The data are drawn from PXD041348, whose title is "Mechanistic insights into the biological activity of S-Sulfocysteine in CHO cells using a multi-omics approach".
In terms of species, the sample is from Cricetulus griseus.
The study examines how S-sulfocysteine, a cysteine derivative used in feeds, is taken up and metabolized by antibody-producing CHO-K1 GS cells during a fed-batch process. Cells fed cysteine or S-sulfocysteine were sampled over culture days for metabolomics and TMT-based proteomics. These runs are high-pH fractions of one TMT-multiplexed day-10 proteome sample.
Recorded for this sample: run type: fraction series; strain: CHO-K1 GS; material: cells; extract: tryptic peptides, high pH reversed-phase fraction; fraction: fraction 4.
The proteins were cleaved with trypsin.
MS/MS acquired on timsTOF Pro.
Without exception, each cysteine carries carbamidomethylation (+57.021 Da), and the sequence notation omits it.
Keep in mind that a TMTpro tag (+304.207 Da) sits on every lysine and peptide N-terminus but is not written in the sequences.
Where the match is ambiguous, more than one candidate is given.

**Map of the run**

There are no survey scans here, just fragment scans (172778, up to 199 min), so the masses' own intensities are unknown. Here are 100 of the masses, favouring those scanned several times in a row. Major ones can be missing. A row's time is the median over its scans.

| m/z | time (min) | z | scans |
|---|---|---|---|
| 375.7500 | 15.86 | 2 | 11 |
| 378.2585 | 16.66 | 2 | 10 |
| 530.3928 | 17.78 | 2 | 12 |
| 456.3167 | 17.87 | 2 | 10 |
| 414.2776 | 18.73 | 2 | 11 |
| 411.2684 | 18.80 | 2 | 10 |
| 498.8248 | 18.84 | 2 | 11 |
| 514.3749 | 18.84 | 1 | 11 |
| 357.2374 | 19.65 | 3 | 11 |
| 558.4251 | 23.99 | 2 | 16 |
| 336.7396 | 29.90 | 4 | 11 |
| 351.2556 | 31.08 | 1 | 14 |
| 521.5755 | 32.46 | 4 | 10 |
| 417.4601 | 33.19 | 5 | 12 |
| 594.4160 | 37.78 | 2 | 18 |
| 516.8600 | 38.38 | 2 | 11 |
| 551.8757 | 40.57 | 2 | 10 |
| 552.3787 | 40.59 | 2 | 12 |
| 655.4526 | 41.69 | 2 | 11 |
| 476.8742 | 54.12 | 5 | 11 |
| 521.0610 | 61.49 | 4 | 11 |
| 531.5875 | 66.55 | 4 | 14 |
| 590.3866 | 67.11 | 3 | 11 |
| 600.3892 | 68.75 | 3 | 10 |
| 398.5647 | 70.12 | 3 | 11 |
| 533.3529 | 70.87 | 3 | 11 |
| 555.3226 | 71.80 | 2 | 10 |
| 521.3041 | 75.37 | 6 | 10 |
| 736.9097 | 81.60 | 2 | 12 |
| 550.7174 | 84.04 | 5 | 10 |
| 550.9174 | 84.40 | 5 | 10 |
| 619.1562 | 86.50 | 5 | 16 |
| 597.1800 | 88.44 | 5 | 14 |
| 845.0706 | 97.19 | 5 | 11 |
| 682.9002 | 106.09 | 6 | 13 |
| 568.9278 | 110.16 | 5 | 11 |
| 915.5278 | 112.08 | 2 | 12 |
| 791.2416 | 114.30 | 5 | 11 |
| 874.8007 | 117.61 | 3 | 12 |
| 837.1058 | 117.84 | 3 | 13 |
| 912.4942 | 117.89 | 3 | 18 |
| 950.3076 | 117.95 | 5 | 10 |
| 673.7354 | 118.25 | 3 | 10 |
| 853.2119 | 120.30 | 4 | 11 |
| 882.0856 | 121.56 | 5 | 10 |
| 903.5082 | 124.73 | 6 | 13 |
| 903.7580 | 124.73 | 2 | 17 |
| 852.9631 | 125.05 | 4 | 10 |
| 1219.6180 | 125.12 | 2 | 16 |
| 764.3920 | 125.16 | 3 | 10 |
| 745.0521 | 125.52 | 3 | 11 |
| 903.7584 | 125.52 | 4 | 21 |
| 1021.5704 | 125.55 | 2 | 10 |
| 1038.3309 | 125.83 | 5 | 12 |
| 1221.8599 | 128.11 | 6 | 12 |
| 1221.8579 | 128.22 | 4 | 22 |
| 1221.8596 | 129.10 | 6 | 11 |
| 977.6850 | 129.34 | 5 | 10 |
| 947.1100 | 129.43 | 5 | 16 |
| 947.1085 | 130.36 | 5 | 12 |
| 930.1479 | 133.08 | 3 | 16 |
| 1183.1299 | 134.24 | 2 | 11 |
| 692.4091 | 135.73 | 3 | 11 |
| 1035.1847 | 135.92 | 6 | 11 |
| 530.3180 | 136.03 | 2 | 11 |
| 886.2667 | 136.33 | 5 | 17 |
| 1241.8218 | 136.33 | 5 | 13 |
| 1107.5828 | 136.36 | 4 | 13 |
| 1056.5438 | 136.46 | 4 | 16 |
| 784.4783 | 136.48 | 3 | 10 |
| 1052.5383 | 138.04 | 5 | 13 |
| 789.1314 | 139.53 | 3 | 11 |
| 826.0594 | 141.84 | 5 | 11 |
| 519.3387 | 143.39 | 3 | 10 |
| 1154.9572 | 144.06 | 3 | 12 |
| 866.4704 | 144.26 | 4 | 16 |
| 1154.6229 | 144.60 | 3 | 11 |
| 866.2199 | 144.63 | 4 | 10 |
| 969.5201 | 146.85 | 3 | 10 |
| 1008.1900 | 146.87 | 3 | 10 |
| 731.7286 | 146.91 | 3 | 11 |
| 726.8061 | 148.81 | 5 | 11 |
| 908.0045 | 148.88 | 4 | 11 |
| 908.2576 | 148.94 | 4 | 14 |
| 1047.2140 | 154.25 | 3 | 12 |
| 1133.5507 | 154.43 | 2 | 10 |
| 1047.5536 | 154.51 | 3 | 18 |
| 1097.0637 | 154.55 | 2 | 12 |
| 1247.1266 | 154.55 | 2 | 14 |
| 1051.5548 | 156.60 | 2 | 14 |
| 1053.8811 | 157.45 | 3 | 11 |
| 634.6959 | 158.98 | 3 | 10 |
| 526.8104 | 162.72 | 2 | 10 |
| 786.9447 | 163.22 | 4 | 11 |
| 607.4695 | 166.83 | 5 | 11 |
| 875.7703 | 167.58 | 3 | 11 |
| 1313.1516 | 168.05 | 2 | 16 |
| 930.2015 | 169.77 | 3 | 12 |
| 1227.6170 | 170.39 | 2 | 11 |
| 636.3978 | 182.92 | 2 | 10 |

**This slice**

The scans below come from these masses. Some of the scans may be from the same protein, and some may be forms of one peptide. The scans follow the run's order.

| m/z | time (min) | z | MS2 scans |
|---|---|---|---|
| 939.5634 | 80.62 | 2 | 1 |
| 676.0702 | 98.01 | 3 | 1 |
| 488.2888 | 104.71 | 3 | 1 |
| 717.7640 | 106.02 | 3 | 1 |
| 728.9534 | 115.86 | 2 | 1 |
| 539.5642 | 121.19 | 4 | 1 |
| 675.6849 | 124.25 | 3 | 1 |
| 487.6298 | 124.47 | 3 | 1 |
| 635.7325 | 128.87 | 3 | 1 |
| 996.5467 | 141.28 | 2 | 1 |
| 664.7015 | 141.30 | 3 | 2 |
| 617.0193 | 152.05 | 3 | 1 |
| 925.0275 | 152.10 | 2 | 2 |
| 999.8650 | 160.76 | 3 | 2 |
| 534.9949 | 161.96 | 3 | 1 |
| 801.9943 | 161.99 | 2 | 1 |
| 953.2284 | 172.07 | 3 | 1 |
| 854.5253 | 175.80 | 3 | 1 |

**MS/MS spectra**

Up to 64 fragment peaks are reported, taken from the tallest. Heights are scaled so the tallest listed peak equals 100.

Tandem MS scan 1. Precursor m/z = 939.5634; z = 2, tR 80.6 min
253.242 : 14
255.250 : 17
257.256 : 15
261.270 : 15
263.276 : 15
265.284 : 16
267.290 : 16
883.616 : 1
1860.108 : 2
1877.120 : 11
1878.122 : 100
What each peak is: 883.62 = y2; 1878.12 = prec
ID: NISFNDKK, probability 60%
Source protein: Radixin (H671_4g11399, A0A061I5M2), if the peptide is right

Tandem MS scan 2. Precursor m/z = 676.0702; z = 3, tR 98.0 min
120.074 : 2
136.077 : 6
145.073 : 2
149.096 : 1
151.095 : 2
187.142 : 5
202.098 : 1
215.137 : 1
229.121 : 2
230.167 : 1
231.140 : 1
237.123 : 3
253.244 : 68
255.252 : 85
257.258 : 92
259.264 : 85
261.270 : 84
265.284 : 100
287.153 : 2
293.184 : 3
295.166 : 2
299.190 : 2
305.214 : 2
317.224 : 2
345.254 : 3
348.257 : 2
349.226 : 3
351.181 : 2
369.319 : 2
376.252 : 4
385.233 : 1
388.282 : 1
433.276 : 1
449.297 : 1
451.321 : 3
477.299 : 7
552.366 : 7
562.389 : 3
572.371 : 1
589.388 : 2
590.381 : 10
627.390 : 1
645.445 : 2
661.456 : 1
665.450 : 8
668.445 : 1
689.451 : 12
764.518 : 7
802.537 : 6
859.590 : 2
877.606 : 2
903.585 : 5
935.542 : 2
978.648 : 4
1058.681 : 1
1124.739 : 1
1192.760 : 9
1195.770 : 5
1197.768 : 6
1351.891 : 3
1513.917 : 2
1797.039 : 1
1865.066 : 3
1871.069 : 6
What each peak is: 1058.68 = y6; 1513.92 = b9; 136.08 = imm(Y); 305.21 = cleaved tag
ID: SGYLAGDKLLPQR, probability 60%
Source protein: a variant or close relative of Radixin (H671_4g11399, A0A061I5M2), if the peptide is right

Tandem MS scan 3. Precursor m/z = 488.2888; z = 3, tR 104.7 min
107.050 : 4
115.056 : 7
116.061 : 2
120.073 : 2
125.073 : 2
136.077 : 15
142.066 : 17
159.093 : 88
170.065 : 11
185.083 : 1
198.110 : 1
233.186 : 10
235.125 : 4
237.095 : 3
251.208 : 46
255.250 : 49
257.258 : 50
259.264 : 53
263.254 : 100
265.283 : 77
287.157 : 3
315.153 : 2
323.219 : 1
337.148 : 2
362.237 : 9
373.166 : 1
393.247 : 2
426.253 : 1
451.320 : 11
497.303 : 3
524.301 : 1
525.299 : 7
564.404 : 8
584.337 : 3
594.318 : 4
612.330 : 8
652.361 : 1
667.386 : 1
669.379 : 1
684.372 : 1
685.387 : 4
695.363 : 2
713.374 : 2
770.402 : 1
What each peak is: 451.32 = y1; 564.40 = y2; 362.24 = b1; 525.30 = b2; 612.33 = b3; 713.37 = b4; 594.32 = b3-H2O; 695.36 = b4-H2O; 497.30 = a2; 584.34 = a3; 685.39 = a4; 136.08 = imm(Y); 159.09 = imm(W)
ID: GYSTWLK, probability 99%
Source protein: Radixin (H671_4g11399, A0A061I5M2)

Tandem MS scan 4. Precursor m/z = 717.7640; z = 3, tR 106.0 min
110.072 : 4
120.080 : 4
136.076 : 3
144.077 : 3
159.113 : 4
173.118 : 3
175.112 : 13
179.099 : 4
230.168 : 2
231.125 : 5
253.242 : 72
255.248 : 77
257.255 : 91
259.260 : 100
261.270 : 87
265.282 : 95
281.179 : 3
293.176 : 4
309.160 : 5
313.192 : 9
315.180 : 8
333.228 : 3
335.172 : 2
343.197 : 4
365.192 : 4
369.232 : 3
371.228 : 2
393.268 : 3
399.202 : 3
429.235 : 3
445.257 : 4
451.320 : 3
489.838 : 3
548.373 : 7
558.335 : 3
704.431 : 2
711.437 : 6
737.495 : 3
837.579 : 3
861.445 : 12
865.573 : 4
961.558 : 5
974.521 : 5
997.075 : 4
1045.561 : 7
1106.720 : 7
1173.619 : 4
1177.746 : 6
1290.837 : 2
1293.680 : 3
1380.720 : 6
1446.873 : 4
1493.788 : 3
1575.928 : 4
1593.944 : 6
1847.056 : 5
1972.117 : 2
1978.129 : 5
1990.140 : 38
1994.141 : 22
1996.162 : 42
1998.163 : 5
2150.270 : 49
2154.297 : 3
What each peak is: 445.26 = y4; 558.34 = y5; 861.45 = y8; 974.52 = y9; 1045.56 = y10; 1173.62 = y11; 865.57 = b2; 489.84 = b3++; 1106.72 = b4; 1177.75 = b5; 1290.84 = b6; 1593.94 = b9; 179.10 = y3-NH3++; 1446.87 = b8-H2O; 1575.93 = b9-H2O; 837.58 = a2
ID: KQLQALSSELAQAR, probability 90%
Source protein: Radixin (H671_4g11399, A0A061I5M2)

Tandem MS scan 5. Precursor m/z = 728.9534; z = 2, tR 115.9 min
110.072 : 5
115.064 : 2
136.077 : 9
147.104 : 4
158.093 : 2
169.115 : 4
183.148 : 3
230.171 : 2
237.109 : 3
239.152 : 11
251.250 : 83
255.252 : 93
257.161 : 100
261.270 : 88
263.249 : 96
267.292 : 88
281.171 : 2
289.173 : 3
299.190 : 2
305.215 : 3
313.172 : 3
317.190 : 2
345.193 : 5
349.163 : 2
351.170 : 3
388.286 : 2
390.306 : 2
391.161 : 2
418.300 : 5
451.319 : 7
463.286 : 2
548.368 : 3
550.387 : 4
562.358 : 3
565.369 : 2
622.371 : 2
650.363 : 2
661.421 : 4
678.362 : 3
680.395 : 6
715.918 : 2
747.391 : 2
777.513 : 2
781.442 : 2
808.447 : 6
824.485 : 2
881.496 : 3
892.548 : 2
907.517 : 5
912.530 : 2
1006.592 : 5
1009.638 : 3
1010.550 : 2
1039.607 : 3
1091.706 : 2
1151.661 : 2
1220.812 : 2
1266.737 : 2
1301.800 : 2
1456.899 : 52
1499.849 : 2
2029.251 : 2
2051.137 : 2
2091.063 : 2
What each peak is: 451.32 = y1; 550.39 = y2; 777.51 = y4; 892.55 = y5; 1039.61 = y6; 418.30 = b1; 565.37 = b2; 680.40 = b3; 808.45 = b4; 907.52 = b5; 1006.59 = b6; 390.31 = a1; 1456.90 = prec; 305.22 = cleaved tag
ID: LFDQVVK, probability 75%
Source protein: Radixin (H671_4g11399, A0A061I5M2), if the peptide is right

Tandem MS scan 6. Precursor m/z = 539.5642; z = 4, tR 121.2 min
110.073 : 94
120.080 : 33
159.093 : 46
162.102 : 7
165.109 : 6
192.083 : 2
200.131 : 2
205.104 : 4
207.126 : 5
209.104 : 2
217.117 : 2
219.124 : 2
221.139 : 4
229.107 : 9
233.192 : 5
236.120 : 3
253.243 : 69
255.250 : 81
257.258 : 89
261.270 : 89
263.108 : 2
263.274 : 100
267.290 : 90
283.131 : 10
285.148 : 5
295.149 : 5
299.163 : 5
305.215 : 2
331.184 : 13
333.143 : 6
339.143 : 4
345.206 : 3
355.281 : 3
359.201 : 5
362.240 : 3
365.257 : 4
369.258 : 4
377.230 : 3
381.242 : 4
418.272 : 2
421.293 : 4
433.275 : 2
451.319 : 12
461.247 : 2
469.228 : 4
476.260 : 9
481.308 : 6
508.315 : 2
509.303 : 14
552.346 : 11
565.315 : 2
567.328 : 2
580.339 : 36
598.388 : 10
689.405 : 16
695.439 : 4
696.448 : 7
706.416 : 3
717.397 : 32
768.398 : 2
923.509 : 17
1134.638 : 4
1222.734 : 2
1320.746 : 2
What each peak is: 451.32 = y1; 598.39 = y2; 695.44 = y3; 362.24 = b1; 509.30 = b2; 580.34 = b3; 717.40 = b4; 359.20 = b4++; 476.26 = b6++; 481.31 = a2; 552.35 = a3; 689.41 = a4; 469.23 = int HPHP; 110.07 = imm(H); 120.08 = imm(F); 159.09 = imm(W); 305.22 = cleaved tag
ID: GFAHPHPLWIPFK, probability 99%
Source protein: Condensin complex subunit 1 (Ncapd2, A0A9J7GFE8)

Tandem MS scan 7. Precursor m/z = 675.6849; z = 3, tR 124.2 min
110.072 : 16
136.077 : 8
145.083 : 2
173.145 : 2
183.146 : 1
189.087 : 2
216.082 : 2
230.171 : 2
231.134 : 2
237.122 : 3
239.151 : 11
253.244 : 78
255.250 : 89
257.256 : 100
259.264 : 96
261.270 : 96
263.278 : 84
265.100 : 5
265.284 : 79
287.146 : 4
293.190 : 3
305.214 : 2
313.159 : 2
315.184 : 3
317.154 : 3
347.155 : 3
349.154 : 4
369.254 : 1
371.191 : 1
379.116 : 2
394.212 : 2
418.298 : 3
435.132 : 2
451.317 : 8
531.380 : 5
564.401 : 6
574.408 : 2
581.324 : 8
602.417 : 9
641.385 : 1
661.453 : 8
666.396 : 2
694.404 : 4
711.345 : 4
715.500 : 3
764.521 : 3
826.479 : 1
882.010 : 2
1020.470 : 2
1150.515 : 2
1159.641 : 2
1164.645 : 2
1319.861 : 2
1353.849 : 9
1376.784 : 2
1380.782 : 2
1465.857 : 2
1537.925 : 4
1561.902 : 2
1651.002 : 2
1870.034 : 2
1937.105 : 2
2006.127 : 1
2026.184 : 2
What each peak is: 711.35 = y5; 1150.52 = y9; 418.30 = b1; 531.38 = b2; 602.42 = b3; 715.50 = b4; 110.07 = imm(H); 136.08 = imm(Y); 305.21 = cleaved tag
ID: ILALCMGNHELYMR, probability 90%
Source protein: Radixin (H671_4g11399, A0A061I5M2)

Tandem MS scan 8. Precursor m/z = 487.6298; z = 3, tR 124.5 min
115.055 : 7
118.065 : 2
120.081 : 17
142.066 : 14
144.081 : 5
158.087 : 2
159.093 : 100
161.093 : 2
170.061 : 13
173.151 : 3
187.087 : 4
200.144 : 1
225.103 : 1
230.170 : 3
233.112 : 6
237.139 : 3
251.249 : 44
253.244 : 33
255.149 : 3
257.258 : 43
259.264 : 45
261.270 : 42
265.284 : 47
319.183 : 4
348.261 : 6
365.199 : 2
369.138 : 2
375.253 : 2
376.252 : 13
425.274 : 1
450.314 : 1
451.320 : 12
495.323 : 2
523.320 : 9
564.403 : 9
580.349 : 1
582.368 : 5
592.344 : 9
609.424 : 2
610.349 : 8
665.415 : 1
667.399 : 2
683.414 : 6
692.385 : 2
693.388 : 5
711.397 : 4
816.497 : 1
What each peak is: 451.32 = y1; 564.40 = y2; 376.25 = b1; 523.32 = b2; 610.35 = b3; 711.40 = b4; 592.34 = b3-H2O; 693.39 = b4-H2O; 348.26 = a1; 495.32 = a2; 120.08 = imm(F); 159.09 = imm(W)
ID: AFSTWLK, probability 99%
Source protein: a variant or close relative of Radixin (H671_4g11399, A0A061I5M2)

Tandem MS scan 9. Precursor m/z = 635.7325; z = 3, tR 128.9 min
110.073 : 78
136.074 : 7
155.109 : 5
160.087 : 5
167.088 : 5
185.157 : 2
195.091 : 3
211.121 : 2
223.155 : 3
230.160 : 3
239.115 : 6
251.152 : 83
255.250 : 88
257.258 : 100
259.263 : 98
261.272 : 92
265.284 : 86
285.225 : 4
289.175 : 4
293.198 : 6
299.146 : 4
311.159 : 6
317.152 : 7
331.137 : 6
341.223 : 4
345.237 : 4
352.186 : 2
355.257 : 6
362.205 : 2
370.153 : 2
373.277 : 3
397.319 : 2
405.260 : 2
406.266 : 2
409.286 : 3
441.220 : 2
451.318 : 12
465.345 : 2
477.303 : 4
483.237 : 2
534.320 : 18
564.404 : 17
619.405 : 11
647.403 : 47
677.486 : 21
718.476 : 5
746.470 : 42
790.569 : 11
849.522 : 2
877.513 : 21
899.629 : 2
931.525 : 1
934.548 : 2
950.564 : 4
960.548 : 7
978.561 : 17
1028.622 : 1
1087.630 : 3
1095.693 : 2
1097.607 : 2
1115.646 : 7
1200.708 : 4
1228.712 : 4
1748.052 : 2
What each peak is: 451.32 = y1; 564.40 = y2; 677.49 = y3; 790.57 = y4; 406.27 = b1; 477.30 = b2; 534.32 = b3; 647.40 = b4; 746.47 = b5; 877.51 = b6; 978.56 = b7; 1228.71 = b9; 960.55 = b7-H2O; 1097.61 = b8-H2O; 619.41 = a4; 718.48 = a5; 849.52 = a6; 950.56 = a7; 1200.71 = a9; 370.15 = int MTH; 483.24 = int MTHL; 110.07 = imm(H)
ID: TAGLVMTHLILK, probability 99%
Source protein: Condensin complex subunit 1 (Ncapd2, A0A9J7GFE8)

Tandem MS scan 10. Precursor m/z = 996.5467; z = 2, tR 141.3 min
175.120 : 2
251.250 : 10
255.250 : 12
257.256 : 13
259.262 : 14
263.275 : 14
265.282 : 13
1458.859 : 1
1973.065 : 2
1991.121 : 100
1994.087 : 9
What each peak is: 175.12 = y1
ID: LAQQVCLAISNISDR, probability 60%
Source protein: Condensin complex subunit 1 (Ncapd2, A0A9J7GFE8), if the peptide is right

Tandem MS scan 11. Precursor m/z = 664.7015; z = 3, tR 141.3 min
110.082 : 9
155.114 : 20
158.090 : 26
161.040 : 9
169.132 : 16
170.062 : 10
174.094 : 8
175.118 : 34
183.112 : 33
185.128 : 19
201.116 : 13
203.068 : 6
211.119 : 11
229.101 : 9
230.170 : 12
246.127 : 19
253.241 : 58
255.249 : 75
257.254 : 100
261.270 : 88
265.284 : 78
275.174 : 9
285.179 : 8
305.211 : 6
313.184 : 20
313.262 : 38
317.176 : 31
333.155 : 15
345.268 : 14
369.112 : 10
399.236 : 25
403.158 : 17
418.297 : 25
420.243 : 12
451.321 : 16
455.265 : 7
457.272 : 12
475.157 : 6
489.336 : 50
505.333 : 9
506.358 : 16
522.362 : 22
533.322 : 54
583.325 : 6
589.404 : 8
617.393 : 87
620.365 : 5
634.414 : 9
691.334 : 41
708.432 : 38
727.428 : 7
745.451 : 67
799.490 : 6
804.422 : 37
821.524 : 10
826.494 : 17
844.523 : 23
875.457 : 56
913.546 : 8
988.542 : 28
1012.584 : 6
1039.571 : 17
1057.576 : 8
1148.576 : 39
What each peak is: 175.12 = y1; 691.33 = y6; 804.42 = y7; 875.46 = y8; 988.54 = y9; 1148.58 = y10; 418.30 = b1; 489.34 = b2; 617.39 = b3; 745.45 = b4; 844.52 = b5; 158.09 = y1-NH3; 589.40 = a3
ID: LAQQVCLAISNISDR, probability 99%
Source protein: Condensin complex subunit 1 (Ncapd2, A0A9J7GFE8)
Probably mixed in: DLPPVSGSIIWAK [z=3] - 451.32 = y1; 533.32 = b2; 708.43 = y3; 727.43 = b4; 821.52 = y4; 826.49 = b5

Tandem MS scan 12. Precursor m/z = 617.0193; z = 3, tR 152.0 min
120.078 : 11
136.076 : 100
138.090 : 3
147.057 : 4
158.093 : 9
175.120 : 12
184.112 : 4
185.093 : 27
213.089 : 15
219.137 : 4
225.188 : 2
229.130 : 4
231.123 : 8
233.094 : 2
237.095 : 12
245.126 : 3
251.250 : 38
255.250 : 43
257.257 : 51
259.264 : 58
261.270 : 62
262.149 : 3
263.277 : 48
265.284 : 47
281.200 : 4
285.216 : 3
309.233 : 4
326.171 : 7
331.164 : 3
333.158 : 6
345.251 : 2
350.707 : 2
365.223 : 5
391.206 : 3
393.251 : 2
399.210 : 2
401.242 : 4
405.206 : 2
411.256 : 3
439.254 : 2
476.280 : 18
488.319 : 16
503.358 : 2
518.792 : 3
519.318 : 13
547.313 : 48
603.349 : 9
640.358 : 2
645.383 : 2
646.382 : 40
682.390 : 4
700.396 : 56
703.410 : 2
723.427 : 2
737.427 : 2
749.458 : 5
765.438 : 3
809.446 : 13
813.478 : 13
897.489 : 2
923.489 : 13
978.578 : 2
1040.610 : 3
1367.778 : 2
What each peak is: 175.12 = y1; 262.15 = y2; 488.32 = y4; 603.35 = y5; 700.40 = y6; 350.71 = y6++; 813.48 = y7; 1040.61 = y9; 476.28 = b2; 547.31 = b3; 646.38 = b4; 809.45 = b5; 923.49 = b6; 158.09 = y1-NH3; 245.13 = y2-NH3; 682.39 = y6-H2O; 519.32 = a3; 326.17 = int LPD; 439.25 = int LLPD; 136.08 = imm(Y)
ID: GNAVYNLLPDIISR, probability 99%
Source protein: Condensin complex subunit 1 (Ncapd2, A0A9J7GFE8)

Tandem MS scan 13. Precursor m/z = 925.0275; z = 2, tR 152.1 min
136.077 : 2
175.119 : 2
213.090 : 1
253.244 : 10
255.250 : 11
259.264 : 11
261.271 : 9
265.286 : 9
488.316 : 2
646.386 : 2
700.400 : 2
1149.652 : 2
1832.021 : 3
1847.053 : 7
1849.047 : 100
Same neutral mass as scan 12, in a different charge state and at about the same time. Recurring here: that scan's b4, y1, y4 and y6.
What each peak is: 175.12 = y1; 488.32 = y4; 700.40 = y6; 646.39 = b4; 1149.65 = b8; 1849.05 = prec; 136.08 = imm(Y)
ID: GNAVYNLLPDIISR, probability 90%
Source protein: Condensin complex subunit 1 (Ncapd2, A0A9J7GFE8)

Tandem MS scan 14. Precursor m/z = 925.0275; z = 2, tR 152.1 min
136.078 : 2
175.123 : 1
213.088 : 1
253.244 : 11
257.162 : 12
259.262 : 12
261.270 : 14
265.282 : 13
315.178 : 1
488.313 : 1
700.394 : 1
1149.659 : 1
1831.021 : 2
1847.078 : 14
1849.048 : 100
Same precursor as scan 13 and at about the same time. The peaks in common include that scan's b8, y4 and y6.
What each peak is: 488.31 = y4; 700.39 = y6; 1149.66 = b8; 1849.05 = prec; 136.08 = imm(Y)
ID: GNAVYNLLPDIISR, probability 60%
Source protein: Condensin complex subunit 1 (Ncapd2, A0A9J7GFE8), if the peptide is right

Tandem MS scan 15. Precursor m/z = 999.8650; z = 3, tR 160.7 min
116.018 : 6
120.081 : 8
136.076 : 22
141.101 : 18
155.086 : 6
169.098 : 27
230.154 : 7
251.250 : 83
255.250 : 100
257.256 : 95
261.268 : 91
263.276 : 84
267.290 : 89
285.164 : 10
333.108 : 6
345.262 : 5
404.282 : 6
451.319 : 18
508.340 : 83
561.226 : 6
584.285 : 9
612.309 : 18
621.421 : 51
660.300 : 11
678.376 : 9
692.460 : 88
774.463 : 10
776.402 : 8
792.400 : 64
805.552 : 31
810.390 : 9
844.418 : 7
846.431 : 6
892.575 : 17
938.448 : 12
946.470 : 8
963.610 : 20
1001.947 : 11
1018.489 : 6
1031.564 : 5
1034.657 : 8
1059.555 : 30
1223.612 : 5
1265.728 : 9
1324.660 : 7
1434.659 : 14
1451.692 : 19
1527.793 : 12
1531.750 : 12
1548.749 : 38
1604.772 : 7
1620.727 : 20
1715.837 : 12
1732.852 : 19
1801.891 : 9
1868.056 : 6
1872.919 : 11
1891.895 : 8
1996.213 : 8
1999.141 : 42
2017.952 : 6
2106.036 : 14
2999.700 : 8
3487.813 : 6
What each peak is: 451.32 = y1; 508.34 = y2; 621.42 = y3; 692.46 = y4; 805.55 = y5; 892.58 = y6; 963.61 = y7; 1034.66 = y8; 1265.73 = y10; 404.28 = b1; 792.40 = b4; 946.47 = b6; 1059.56 = b7; 1451.69 = b10; 1548.75 = b11; 1732.85 = b13; 2106.04 = b17; 1434.66 = b10-NH3; 1715.84 = b13-NH3; 2017.95 = b16-NH3; 1031.56 = a7; 584.29 = int PALCAA; 660.30 = int PGLYND; 136.08 = imm(Y)
ID: VCNNPGLYNDPALCAAASLALGK, probability 99%
Source protein: Condensin complex subunit 1 (Ncapd2, A0A9J7GFE8)

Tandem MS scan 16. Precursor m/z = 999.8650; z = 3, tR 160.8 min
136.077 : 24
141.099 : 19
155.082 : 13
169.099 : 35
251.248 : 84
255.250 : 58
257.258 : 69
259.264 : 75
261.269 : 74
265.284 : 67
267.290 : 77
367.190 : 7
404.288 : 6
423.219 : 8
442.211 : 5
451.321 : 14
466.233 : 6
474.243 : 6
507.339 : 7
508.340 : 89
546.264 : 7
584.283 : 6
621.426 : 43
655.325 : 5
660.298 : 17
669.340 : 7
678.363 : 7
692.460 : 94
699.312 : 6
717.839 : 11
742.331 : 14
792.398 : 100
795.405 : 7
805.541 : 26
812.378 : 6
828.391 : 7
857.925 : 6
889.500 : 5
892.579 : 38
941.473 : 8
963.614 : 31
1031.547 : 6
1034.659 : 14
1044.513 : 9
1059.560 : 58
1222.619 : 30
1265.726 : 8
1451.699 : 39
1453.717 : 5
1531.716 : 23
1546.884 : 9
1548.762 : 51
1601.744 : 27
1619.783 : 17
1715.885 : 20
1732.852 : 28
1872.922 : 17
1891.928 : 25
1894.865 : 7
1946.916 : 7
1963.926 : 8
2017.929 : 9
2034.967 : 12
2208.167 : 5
Same precursor as scan 15 and at about the same time. The peaks in common include scan 15's y2, y3, y4, y5, y6, y7, y8 and y10.
What each peak is: 451.32 = y1; 508.34 = y2; 621.43 = y3; 692.46 = y4; 805.54 = y5; 892.58 = y6; 963.61 = y7; 1034.66 = y8; 1265.73 = y10; 1546.88 = y13; 404.29 = b1; 678.36 = b3; 792.40 = b4; 1059.56 = b7; 1222.62 = b8; 1451.70 = b10; 1548.76 = b11; 1619.78 = b12; 1732.85 = b13; 1963.93 = b15; 2034.97 = b16; 1531.72 = b11-NH3; 1601.74 = b12-H2O; 1946.92 = b15-NH3; 2017.93 = b16-NH3; 155.08 = int PG; 169.10 = int PA; 442.21 = int PALC; 584.28 = int PALCAA; 660.30 = int PGLYND; 136.08 = imm(Y)
ID: VCNNPGLYNDPALCAAASLALGK, probability 99%
Source protein: Condensin complex subunit 1 (Ncapd2, A0A9J7GFE8)

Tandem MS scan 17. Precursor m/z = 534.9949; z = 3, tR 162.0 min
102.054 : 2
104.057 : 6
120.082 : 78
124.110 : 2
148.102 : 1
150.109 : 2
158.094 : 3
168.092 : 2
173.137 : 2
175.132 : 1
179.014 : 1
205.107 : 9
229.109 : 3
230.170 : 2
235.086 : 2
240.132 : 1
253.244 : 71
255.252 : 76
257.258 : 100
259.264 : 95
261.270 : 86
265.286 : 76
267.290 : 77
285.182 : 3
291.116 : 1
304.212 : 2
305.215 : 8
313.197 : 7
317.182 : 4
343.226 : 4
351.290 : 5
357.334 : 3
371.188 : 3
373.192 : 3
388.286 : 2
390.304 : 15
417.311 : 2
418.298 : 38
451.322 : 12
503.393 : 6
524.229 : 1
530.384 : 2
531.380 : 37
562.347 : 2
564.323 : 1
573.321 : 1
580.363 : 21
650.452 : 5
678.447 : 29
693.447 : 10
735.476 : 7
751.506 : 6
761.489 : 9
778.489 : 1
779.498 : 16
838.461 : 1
What each peak is: 451.32 = y1; 580.36 = y2; 693.45 = y3; 418.30 = b1; 531.38 = b2; 678.45 = b3; 779.50 = b4; 562.35 = y2-H2O; 761.49 = b4-H2O; 390.30 = a1; 503.39 = a2; 650.45 = a3; 751.51 = a4; 102.05 = imm(E); 120.08 = imm(F); 305.22 = cleaved tag
ID: LLFTMLEK, probability 99%
Source protein: Condensin complex subunit 1 (Ncapd2, A0A9J7GFE8)

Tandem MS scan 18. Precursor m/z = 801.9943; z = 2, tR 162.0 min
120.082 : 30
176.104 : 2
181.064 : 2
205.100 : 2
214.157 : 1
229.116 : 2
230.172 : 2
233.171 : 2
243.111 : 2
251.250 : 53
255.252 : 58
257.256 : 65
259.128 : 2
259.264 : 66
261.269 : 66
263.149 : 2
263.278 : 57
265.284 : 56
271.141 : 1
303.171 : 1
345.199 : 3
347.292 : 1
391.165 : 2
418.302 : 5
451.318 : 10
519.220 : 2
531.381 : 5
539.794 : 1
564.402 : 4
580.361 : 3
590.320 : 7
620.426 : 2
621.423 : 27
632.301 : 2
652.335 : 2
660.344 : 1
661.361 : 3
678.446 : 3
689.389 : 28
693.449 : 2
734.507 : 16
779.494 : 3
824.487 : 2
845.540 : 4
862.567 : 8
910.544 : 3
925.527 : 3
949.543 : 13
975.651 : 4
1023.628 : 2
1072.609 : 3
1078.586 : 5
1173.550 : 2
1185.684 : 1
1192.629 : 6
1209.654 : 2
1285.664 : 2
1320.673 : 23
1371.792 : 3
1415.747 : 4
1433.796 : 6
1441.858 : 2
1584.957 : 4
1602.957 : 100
The same neutral mass as scan 17, at another charge and at about the same time. The peaks in common include that scan's b1, b2, b3, b4, y1, y2 and y3.
What each peak is: 451.32 = y1; 580.36 = y2; 693.45 = y3; 824.49 = y4; 925.53 = y5; 1072.61 = y6; 1185.68 = y7; 418.30 = b1; 531.38 = b2; 678.45 = b3; 779.49 = b4; 910.54 = b5; 1023.63 = b6; 120.08 = imm(F)
ID: LLFTMLEK, probability 90%
Source protein: Condensin complex subunit 1 (Ncapd2, A0A9J7GFE8)

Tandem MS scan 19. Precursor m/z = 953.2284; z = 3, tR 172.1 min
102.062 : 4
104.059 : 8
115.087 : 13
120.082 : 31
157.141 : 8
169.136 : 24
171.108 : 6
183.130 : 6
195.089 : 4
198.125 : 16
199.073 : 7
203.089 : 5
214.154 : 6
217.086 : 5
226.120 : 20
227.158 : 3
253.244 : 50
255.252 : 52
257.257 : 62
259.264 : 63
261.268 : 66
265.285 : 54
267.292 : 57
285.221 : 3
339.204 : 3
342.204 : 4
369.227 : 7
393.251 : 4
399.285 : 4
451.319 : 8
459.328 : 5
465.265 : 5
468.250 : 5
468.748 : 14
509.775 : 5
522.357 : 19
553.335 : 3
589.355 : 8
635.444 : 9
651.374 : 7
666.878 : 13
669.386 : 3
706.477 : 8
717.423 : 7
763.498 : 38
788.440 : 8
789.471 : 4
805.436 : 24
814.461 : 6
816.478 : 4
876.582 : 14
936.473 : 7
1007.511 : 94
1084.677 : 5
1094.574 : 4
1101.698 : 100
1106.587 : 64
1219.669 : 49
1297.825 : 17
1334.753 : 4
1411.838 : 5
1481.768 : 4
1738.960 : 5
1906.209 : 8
What each peak is: 451.32 = y1; 522.36 = y2; 635.44 = y3; 706.48 = y4; 763.50 = y5; 876.58 = y6; 1101.70 = y8; 1297.83 = y10; 589.36 = b3; 805.44 = b5; 936.47 = b6; 1007.51 = b7; 1106.59 = b8; 1219.67 = b9; 1084.68 = y8-NH3; 1738.96 = b14-H2O; 339.20 = int PQI; 342.20 = int LID
ID: GQVSEMAVLLIDPVPQIGALAK, probability 99%
Source protein: Condensin complex subunit 1 (Ncapd2, A0A9J7GFE8)

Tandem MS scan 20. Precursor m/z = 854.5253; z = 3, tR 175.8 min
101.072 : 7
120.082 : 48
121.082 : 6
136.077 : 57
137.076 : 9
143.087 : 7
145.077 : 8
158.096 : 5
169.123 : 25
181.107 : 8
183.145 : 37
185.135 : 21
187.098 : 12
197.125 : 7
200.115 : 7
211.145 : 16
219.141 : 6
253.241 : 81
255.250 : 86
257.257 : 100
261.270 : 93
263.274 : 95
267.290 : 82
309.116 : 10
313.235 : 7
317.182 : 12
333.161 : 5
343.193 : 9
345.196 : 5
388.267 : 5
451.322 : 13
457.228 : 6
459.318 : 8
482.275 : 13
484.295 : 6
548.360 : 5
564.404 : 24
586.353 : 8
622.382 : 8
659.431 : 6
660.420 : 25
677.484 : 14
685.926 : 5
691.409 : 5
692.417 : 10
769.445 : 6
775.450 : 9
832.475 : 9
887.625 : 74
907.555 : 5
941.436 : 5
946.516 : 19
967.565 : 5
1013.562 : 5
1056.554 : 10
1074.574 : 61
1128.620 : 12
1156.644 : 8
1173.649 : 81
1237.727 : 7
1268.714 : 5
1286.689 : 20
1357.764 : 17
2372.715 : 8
What each peak is: 451.32 = y1; 564.40 = y2; 677.48 = y3; 887.63 = y5; 660.42 = b3; 775.45 = b4; 832.48 = b5; 946.52 = b6; 1074.57 = b7; 1173.65 = b8; 1357.76 = b10; 1056.55 = b7-H2O; 1268.71 = b9-H2O; 101.07 = imm(Q); 120.08 = imm(F)
ID: ELLDGNQVLAAFVPLLLK, probability 99%
Source protein: Condensin complex subunit 1 (Ncapd2, A0A9J7GFE8)

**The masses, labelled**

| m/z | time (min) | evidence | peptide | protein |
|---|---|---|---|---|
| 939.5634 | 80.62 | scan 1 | NISFNDKK (uncertain) | Radixin (A0A061I5M2), if the peptide is right |
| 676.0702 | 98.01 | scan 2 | SGYLAGDKLLPQR (uncertain) | a variant or close relative of Radixin (A0A061I5M2), if the peptide is right |
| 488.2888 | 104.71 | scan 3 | GYSTWLK | Radixin (A0A061I5M2) |
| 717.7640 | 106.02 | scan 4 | KQLQALSSELAQAR | Radixin (A0A061I5M2) |
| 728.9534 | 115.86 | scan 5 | LFDQVVK (uncertain) | Radixin (A0A061I5M2), if the peptide is right |
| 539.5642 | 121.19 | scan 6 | GFAHPHPLWIPFK | Ncapd2 |
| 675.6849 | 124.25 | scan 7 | ILALCMGNHELYMR | Radixin (A0A061I5M2) |
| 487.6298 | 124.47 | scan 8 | AFSTWLK | a variant or close relative of Radixin (A0A061I5M2) |
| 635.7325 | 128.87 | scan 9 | TAGLVMTHLILK | Ncapd2 |
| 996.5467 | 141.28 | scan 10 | LAQQVCLAISNISDR (uncertain) | Ncapd2, if the peptide is right |
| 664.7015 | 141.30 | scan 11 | LAQQVCLAISNISDR | Ncapd2 |
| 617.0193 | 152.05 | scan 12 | GNAVYNLLPDIISR | Ncapd2 |
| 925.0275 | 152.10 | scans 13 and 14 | GNAVYNLLPDIISR | Ncapd2 |
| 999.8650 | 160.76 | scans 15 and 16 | VCNNPGLYNDPALCAAASLALGK | Ncapd2 |
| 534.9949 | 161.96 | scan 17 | LLFTMLEK | Ncapd2 |
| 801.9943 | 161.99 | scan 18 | LLFTMLEK | Ncapd2 |
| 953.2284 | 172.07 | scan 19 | GQVSEMAVLLIDPVPQIGALAK | Ncapd2 |
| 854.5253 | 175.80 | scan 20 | ELLDGNQVLAAFVPLLLK | Ncapd2 |

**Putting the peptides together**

- Scans 3, 4, 7 and 8: 4 peptides of Radixin (H671_4g11399, A0A061I5M2) or of its close relatives. Scans 1, 2 and 5 may belong here too.
- Scans 6, 9, 11, 12, 13, 15, 16, 17, 18, 19 and 20: 8 peptides of Condensin complex subunit 1 (Ncapd2, A0A9J7GFE8). These scans cover residues 802-816, 847-859, 993-1033, 1048-1055, 1101-1112, 1119-1140 and 1150-1163 of its 1391 residues. Scans 10 and 14 may belong here too.